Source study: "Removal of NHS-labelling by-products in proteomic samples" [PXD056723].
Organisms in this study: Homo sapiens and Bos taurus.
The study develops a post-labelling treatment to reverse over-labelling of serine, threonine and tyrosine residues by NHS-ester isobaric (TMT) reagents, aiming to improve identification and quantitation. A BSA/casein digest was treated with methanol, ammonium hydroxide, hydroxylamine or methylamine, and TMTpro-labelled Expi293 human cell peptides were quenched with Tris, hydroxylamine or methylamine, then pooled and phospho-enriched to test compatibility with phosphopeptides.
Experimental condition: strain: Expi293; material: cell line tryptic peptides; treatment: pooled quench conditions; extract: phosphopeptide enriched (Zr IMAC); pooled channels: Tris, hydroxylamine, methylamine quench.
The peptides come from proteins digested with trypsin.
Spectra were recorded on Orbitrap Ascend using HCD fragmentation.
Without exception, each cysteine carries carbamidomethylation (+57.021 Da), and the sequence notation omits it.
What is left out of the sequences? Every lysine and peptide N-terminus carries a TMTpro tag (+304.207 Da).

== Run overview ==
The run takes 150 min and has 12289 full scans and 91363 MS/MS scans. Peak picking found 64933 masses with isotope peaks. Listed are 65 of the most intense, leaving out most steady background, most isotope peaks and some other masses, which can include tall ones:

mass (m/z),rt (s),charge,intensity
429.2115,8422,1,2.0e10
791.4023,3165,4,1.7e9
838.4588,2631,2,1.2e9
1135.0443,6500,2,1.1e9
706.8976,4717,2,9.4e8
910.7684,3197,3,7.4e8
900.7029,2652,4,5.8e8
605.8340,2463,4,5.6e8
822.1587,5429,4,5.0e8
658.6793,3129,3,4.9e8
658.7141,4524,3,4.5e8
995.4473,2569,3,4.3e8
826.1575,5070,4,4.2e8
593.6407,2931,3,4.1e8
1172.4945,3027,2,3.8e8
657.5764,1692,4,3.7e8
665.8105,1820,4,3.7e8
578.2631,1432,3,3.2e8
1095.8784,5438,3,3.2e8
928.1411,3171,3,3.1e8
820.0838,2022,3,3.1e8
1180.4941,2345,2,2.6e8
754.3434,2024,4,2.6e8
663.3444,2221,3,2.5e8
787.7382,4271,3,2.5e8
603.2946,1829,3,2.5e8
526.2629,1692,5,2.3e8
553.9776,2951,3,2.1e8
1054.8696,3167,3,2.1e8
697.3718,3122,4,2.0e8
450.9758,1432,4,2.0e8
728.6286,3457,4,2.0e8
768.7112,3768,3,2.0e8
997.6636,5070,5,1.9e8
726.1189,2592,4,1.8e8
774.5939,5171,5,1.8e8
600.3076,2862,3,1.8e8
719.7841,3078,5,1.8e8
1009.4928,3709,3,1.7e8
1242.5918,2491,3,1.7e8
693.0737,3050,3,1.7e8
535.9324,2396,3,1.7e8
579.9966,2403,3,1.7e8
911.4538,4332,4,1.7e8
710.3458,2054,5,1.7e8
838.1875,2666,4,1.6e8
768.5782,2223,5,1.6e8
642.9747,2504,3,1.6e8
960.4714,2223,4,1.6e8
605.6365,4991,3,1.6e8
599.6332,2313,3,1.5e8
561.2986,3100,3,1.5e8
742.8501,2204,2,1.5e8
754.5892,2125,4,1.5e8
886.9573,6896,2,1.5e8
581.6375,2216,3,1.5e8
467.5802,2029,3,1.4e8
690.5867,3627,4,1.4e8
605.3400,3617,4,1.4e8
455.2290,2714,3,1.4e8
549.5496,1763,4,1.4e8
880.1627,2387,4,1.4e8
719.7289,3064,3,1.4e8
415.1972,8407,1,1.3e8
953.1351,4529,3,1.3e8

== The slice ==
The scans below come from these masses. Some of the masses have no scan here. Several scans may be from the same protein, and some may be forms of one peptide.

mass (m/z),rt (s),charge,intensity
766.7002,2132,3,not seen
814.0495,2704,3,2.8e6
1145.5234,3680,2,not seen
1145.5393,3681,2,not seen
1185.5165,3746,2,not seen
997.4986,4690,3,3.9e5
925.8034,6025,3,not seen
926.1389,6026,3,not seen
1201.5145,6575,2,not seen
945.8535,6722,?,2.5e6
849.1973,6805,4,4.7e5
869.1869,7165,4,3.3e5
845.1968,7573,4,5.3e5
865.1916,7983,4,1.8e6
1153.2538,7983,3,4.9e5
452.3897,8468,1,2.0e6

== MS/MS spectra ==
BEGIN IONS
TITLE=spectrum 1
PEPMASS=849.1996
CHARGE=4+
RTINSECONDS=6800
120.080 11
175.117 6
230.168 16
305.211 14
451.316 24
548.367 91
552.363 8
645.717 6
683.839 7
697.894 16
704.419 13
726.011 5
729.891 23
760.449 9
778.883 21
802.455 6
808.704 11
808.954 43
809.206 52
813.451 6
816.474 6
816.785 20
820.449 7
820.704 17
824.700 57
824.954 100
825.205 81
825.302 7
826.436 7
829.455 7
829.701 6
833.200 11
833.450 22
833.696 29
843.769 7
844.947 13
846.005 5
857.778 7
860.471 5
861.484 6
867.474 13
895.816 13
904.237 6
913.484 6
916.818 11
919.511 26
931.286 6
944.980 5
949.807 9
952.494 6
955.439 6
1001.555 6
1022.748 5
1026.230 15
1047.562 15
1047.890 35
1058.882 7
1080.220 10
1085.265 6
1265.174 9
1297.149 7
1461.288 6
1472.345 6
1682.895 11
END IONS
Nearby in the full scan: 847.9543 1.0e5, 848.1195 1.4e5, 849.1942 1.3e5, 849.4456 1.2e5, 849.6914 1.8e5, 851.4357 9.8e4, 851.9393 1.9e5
Peptide call: TM[Oxidation]IIS[Phospho]PERLDPFADGGKTPDPK, 80%; else T[Phospho]M[Oxidation]IISPERLDPFADGGKTPDPK, 5%
The peaks do not settle the modification site.
From: Splicing factor 3B subunit 1 (SF3B1, O75533)
Peak labels, assuming the first:
451.316  y1 +K
548.367  y2 +P
760.449  y4 +PD
704.419  y8^2+
919.511  y12^2+
816.785  y17^3+
778.883  b10^2+
729.891  b10-H3PO4^2+
944.980  b14-H3PO4^2+
824.700  p-H3PO4^4+
833.200  p-CH4SO^4+
844.947  p-NH3^4+
120.080  immonium F
305.211  cleaved tag
824.954  p-H3PO4^4+ isotope
825.205  p-H3PO4^4+ 2nd isotope
833.450  p-CH4SO^4+ isotope
833.696  p-CH4SO^4+ 2nd isotope

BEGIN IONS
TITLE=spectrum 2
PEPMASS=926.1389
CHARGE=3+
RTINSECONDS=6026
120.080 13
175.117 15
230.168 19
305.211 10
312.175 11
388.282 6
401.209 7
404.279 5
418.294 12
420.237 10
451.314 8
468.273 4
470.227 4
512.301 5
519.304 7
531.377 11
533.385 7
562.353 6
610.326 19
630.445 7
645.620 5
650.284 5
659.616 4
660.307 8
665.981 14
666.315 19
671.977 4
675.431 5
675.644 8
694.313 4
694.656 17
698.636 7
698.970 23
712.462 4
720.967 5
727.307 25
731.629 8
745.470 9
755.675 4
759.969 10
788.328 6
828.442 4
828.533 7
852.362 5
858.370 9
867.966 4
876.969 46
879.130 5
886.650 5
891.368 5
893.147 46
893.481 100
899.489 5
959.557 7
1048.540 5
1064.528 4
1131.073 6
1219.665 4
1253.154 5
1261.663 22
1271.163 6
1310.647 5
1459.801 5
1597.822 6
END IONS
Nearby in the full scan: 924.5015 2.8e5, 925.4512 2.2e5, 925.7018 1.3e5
Peptide call: LLVDVDESTLS[Phospho]PEEQKER with an M+1 precursor, 50%; else LLVDVDES[Phospho]TLSPEEQKER with an M+1 precursor, 20%; else LLVDVDEST[Phospho]LSPEEQKER with an M+1 precursor, 5%
The peaks do not settle the modification site.
From: Splicing factor 3B subunit 1 (SF3B1, O75533), if the peptide is right
Peak labels, assuming the first:
175.117  y1 +R
610.326  y7^2+
418.294  b1 +L
531.377  b2 +L
630.445  b3 +V
745.470  b4 +D
959.557  b6 +VD
893.147  p-H3PO4^3+
305.211  cleaved tag
893.481  p-H3PO4^3+ isotope

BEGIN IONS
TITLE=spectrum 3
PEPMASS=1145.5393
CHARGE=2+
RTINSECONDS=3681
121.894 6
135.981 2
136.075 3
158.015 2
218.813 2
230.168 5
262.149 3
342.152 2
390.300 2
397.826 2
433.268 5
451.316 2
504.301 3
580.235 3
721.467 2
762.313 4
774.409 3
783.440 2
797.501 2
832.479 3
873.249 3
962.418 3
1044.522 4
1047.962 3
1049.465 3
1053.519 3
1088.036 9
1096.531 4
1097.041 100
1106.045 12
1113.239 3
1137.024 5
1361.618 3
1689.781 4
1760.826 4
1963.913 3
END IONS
Peptide call: QASQLS[Phospho]LESTVGPCGERS, 80%; else QASQLSLES[Phospho]TVGPCGERS, 5%
The peaks do not settle the modification site.
From: Regulating synaptic membrane exocytosis protein 4 (RIMS4, Q9H426)
Peak labels, assuming the first:
262.149  y2 +RS
762.313  y7
962.418  y9 +TV
1049.465  y10 +S
433.268  b1 +Q
504.301  b2 +A
832.479  b5 +SQL
1096.531  p-H3PO4^2+
1137.024  p-NH3^2+

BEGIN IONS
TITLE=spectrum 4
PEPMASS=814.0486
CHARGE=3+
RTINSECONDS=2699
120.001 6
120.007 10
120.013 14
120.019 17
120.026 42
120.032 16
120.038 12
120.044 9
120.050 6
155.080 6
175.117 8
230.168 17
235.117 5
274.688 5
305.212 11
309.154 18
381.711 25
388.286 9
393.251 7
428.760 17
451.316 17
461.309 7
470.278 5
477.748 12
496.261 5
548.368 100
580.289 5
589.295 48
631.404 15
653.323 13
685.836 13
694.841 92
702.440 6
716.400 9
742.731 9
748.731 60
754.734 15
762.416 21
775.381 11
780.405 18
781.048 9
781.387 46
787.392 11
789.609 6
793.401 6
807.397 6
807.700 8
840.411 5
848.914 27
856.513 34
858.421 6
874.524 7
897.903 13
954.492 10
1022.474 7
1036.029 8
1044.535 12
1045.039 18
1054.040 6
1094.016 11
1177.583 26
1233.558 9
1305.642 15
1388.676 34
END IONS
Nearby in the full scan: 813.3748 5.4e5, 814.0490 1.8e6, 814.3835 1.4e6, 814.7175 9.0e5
Peptide call: RWDQTADQT[Phospho]PGAT[Phospho]PK, 99%
From: Splicing factor 3B subunit 1 (SF3B1, O75533)
Peak labels:
451.316  y1 +K
548.368  y2 +P
274.688  y2^2+
954.492  y6
477.748  y6^2+
461.309  b1 +R
762.416  b3 +WD
381.711  b3^2+
496.261  b5^2+ +QT
1177.583  b7 +AD
589.295  b7^2+
1305.642  b8 +Q
653.323  b8^2+
631.404  y3-H3PO4
702.440  y4-H3PO4
840.411  y5-NH3
856.513  y6-H3PO4
428.760  y6-H3PO4^2+
580.289  b7-H2O^2+
1388.676  b9-H3PO4
694.841  b9-H3PO4^2+
807.397  b12-H3PO4^2+
897.903  b13-H3PO4^2+
781.387  p-H3PO4^3+
155.080  PG internal
305.212  cleaved tag

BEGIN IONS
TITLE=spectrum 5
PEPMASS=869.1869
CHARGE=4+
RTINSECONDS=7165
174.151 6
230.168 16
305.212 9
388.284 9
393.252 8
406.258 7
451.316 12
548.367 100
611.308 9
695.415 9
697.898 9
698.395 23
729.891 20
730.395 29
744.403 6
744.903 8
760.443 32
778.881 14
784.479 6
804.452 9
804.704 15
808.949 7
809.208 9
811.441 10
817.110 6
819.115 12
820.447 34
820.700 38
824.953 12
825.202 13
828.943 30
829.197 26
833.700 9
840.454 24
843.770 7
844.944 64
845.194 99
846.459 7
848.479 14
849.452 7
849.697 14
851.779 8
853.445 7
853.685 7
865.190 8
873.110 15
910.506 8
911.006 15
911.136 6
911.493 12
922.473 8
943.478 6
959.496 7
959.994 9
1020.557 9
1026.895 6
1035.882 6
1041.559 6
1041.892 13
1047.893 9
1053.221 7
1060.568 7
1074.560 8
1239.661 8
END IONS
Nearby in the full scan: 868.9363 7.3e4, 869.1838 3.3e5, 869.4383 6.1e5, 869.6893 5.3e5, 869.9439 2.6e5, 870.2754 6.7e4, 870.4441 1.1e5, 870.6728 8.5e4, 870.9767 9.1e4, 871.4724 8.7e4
Peptide call: TM[Oxidation]IIS[Phospho]PERLDPFADGGKT[Phospho]PDPK, 90%
From: Splicing factor 3B subunit 1 (SF3B1, O75533)
Peak labels:
451.316  y1 +K
548.367  y2 +P
760.443  y4 +PD
744.403  y8^2+
959.496  y12^2+
406.258  b1 +T
778.881  b10^2+
695.415  y8-H3PO4^2+
910.506  y12-H3PO4^2+
848.479  b5-H3PO4
729.891  b10-H3PO4^2+
611.308  PERLD internal
305.212  cleaved tag
730.395  b10-H3PO4^2+ isotope
744.903  y8^2+ isotope
911.006  y12-H3PO4^2+ isotope
959.994  y12^2+ isotope

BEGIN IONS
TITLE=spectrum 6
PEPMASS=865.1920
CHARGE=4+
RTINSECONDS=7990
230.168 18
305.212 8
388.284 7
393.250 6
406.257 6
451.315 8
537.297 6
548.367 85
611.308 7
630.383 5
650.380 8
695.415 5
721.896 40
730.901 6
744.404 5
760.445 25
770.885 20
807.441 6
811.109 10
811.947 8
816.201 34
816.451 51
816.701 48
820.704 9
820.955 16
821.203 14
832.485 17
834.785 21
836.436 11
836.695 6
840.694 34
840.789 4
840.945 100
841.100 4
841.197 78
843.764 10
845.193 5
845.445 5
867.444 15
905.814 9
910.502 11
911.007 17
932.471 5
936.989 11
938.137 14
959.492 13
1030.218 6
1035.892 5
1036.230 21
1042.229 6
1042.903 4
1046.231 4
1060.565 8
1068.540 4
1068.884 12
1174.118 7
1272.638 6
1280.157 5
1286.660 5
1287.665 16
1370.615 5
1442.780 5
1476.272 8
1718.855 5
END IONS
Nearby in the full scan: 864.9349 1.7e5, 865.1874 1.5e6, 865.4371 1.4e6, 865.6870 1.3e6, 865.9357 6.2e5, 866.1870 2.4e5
Compared with scan 5, this peptide measures about 15.98 Da lighter. The peaks in common include that scan's b1, y1, y2, y4, y8^2+ and y12^2+. Moved by the same mass, divided by the ion's charge: scan 5's b10^2+ to 770.885.
Peptide call: TMIIS[Phospho]PERLDPFADGGKT[Phospho]PDPK, 90%
From: Splicing factor 3B subunit 1 (SF3B1, O75533)
Peak labels:
451.315  y1 +K
548.367  y2 +P
760.445  y4 +PD
744.404  y8^2+
959.492  y12^2+
406.257  b1 +T
537.297  b2 +M
650.380  b3 +I
770.885  b10^2+
695.415  y8-H3PO4^2+
910.502  y12-H3PO4^2+
832.485  b5-H3PO4
1442.780  b10-H3PO4
721.896  b10-H3PO4^2+
936.989  b14-H3PO4^2+
840.694  p-H3PO4^4+
611.308  PERLD internal
305.212  cleaved tag
840.945  p-H3PO4^4+ isotope
841.197  p-H3PO4^4+ 2nd isotope
911.007  y12-H3PO4^2+ isotope

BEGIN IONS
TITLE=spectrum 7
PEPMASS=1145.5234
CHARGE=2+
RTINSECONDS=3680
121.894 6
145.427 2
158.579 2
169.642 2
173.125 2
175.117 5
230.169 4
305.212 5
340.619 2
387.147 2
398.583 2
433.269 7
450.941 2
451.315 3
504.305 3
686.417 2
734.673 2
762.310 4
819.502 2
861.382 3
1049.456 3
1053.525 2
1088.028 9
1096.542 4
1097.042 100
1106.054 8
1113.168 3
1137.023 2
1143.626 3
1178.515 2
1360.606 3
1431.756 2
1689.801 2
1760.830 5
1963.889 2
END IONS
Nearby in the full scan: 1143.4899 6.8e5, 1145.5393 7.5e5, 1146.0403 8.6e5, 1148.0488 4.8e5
Peptide call: QASQLS[Phospho]LESTVGPCGERS, 70%; else QAS[Phospho]QLSLESTVGPCGERS, 20%
The peaks do not settle the modification site.
From: Regulating synaptic membrane exocytosis protein 4 (RIMS4, Q9H426)
Peak labels, assuming the first:
762.310  y7
861.382  y8 +V
1049.456  y10 +ST
433.269  b1 +Q
504.305  b2 +A
1360.606  y13-H3PO4
1143.626  b8-H3PO4
1096.542  p-H3PO4^2+
1137.023  p-NH3^2+
305.212  cleaved tag

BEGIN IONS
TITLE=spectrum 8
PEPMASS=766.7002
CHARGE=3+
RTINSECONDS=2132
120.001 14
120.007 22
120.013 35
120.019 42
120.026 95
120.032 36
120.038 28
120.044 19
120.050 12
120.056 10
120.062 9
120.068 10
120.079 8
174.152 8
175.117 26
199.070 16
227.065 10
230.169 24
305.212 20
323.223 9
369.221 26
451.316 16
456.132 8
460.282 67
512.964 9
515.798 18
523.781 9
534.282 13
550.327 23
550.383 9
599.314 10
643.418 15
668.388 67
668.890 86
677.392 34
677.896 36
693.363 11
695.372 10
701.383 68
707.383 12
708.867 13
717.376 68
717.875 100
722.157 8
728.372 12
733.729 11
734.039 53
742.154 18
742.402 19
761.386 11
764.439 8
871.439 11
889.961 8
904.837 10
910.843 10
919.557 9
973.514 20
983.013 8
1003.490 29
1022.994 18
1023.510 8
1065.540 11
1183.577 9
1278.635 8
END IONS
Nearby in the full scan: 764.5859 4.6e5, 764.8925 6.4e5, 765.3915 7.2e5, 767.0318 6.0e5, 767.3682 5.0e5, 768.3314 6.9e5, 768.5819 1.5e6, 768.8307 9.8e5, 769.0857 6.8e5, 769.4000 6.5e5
Peptide call: GGDS[Phospho]IGETPT[Phospho]PGASKR, 70%; else GGDSIGET[Phospho]PT[Phospho]PGASKR, 20%
The peaks do not settle the modification site.
From: Splicing factor 3B subunit 1 (SF3B1, O75533)
Peak labels, assuming the first:
175.117  y1 +R
919.557  y6
460.282  y6^2+
599.314  y8^2+ +PT[Phospho]
534.282  b3 +GGD
550.327  y8-H3PO4^2+
1003.490  b8-H3PO4
734.039  p-H3PO4^3+
305.212  cleaved tag

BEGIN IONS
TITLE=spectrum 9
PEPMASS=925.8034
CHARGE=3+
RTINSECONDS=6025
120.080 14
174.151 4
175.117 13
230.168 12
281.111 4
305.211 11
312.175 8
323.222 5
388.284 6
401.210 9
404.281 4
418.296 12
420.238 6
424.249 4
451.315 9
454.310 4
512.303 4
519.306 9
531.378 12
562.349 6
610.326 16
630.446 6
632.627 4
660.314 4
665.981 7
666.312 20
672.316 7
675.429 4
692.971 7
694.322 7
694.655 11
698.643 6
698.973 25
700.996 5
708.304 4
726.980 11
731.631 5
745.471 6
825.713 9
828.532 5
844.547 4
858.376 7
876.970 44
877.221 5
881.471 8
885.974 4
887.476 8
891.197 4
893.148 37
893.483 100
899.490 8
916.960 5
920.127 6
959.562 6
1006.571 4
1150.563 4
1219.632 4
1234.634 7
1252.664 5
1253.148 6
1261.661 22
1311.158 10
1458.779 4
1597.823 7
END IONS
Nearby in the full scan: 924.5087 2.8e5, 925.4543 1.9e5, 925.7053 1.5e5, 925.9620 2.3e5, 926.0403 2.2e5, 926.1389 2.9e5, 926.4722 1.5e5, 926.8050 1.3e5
Peptide call: LLVDVDESTLS[Phospho]PEEQKER, 65%; else LLVDVDES[Phospho]TLSPEEQKER, 20%; else LLVDVDEST[Phospho]LSPEEQKER, 5%
The peaks do not settle the modification site.
From: Splicing factor 3B subunit 1 (SF3B1, O75533)
Peak labels, assuming the first:
175.117  y1 +R
610.326  y7^2+
418.296  b1 +L
531.378  b2 +L
630.446  b3 +V
745.471  b4 +D
844.547  b5 +V
959.562  b6 +D
424.249  y4-NH3^2+
1458.779  b11-H3PO4
893.148  p-H3PO4^3+
920.127  p-NH3^3+
305.211  cleaved tag
893.483  p-H3PO4^3+ isotope

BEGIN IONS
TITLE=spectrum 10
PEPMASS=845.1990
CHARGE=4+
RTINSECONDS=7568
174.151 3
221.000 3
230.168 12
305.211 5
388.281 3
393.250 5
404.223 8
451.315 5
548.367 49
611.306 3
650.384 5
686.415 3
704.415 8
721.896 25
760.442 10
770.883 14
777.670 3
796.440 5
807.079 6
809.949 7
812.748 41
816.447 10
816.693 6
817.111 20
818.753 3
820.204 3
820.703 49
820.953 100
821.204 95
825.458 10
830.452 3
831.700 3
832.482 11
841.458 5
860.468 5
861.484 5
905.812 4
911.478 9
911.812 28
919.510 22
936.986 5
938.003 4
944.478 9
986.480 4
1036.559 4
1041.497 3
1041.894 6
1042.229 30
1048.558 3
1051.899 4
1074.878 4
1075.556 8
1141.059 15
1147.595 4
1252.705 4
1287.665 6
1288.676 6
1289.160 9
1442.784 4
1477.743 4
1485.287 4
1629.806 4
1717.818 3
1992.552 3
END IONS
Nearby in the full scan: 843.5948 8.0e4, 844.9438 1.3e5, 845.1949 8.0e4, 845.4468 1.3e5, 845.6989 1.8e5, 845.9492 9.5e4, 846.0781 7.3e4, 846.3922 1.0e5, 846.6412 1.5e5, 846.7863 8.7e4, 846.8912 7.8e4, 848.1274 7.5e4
Relative to scan 6, this peptide measures about 79.97 Da lighter. Recurring here: that scan's b3, b10^2+, y1, y2 and y4. Shifted by that mass, divided by the ion's charge: that scan's y8^2+ to 704.415, y12^2+ to 919.510.
Peptide call: TMIIS[Phospho]PERLDPFADGGKTPDPK, 90%
From: Splicing factor 3B subunit 1 (SF3B1, O75533)
Peak labels:
451.315  y1 +K
548.367  y2 +P
760.442  y4 +PD
861.484  y5 +T
704.415  y8^2+ +GGK
919.510  y12^2+
650.384  b3 +TMI
770.883  b10^2+
905.812  b19^3+
1477.743  y21-H2O^2+
832.482  b5-H3PO4
1442.784  b10-H3PO4
721.896  b10-H3PO4^2+
936.986  b14-H3PO4^2+
820.703  p-H3PO4^4+
611.306  PERLD internal
305.211  cleaved tag
820.953  p-H3PO4^4+ isotope
821.204  p-H3PO4^4+ 2nd isotope

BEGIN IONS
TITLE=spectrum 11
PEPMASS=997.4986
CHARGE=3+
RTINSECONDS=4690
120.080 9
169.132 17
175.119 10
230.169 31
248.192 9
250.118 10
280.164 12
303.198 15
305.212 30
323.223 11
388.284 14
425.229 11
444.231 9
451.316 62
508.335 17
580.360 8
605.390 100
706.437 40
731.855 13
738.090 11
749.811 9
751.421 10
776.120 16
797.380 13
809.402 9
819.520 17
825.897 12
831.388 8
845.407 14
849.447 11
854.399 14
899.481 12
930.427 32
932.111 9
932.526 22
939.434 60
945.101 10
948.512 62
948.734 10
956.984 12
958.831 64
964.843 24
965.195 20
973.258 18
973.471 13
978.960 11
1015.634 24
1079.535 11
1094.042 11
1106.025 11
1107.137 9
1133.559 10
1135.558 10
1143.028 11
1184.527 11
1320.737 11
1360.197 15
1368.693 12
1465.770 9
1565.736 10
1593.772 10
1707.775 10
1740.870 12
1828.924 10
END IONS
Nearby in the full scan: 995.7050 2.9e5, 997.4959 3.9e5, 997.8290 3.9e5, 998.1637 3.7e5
Peptide call: SRWDETPASQMGGST[Phospho]PVLTPGK, 75%; else SRWDETPASQMGGS[Phospho]TPVLTPGK, 20%
The peaks do not settle the modification site.
From: Splicing factor 3B subunit 1 (SF3B1, O75533)
Peak labels, assuming the first:
451.316  y1 +K
508.335  y2 +G
605.390  y3 +P
303.198  y3^2+
706.437  y4 +T
819.520  y5 +L
1015.634  y7 +PV
849.447  b4
425.229  b4^2+
1079.535  b6 +ET
731.855  b10^2+
1593.772  b11 +M
797.380  b11^2+
825.897  b12^2+ +G
1707.775  b13 +G
854.399  b13^2+
1143.028  b18^2+
845.407  b13-H2O^2+
939.434  b15-H3PO4^2+
1094.042  b18-H3PO4^2+
1184.527  b19-H2O^2+
964.843  p-H3PO4^3+
305.212  cleaved tag

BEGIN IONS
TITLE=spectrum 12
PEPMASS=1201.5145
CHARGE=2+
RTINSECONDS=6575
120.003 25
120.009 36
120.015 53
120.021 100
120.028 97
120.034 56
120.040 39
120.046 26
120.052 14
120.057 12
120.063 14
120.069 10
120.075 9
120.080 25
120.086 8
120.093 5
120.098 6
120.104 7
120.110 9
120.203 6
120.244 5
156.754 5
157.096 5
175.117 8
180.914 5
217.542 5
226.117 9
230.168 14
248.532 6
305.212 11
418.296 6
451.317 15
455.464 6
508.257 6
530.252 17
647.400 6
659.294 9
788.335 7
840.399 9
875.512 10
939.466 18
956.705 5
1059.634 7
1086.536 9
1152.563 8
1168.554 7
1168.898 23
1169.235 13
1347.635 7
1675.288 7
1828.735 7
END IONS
Peptide call: unassigned

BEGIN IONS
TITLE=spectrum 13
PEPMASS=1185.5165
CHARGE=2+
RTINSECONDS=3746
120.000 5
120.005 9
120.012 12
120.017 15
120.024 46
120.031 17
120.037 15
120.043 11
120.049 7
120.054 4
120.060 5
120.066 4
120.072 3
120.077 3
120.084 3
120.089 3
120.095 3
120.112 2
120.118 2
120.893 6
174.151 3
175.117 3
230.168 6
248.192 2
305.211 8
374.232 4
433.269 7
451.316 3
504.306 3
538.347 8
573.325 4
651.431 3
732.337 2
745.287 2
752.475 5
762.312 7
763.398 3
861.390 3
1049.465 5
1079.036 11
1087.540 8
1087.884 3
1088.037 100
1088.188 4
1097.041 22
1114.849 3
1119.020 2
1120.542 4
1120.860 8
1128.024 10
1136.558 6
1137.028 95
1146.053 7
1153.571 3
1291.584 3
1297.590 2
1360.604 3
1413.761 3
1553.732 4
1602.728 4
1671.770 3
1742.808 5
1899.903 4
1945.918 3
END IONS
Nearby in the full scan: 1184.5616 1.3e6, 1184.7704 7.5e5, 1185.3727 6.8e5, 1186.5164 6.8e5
Peptide call: QAS[Phospho]QLS[Phospho]LESTVGPCGERS, 90%
From: Regulating synaptic membrane exocytosis protein 4 (RIMS4, Q9H426)
Peak labels:
762.312  y7
861.390  y8 +V
1049.465  y10 +ST
1291.584  y12 +LE
433.269  b1 +Q
504.306  b2 +A
745.287  y7-NH3
1360.604  y13-H3PO4
573.325  b3-H3PO4
305.211  cleaved tag

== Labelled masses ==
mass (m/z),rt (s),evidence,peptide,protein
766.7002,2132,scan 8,GGDS[Phospho]IGETPT[Phospho]PGASKR (site uncertain),SF3B1
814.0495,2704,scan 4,RWDQTADQT[Phospho]PGAT[Phospho]PK,SF3B1
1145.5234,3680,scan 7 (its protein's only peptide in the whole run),QASQLS[Phospho]LESTVGPCGERS (site uncertain),RIMS4 (rests on one peptide)
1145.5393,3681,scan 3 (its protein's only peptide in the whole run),QASQLS[Phospho]LESTVGPCGERS (site uncertain),RIMS4 (rests on one peptide)
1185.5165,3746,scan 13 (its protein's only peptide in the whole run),QAS[Phospho]QLS[Phospho]LESTVGPCGERS,RIMS4 (rests on one peptide)
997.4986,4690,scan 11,SRWDETPASQMGGST[Phospho]PVLTPGK (site uncertain),SF3B1
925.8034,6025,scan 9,LLVDVDESTLS[Phospho]PEEQKER (site uncertain),SF3B1
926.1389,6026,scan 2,LLVDVDESTLS[Phospho]PEEQKER with an M+1 precursor (only a guess),"SF3B1, if the peptide is right"
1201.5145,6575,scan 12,not assigned,-
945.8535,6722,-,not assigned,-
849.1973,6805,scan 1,TM[Oxidation]IIS[Phospho]PERLDPFADGGKTPDPK (site uncertain),SF3B1
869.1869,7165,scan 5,TM[Oxidation]IIS[Phospho]PERLDPFADGGKT[Phospho]PDPK,SF3B1
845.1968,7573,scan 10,TMIIS[Phospho]PERLDPFADGGKTPDPK,SF3B1
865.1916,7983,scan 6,TMIIS[Phospho]PERLDPFADGGKT[Phospho]PDPK,SF3B1
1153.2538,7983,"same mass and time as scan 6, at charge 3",TMIIS[Phospho]PERLDPFADGGKT[Phospho]PDPK,SF3B1
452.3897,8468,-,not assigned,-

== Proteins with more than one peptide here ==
- Scans 1, 4, 5, 6, 8, 9, 10 and 11: 5 peptides of Splicing factor 3B subunit 1 (SF3B1, O75533). These scans cover residues 125-146, 199-213, 319-334, 336-357 and 478-495 of its 1304 residues. Scan 2 may belong here too.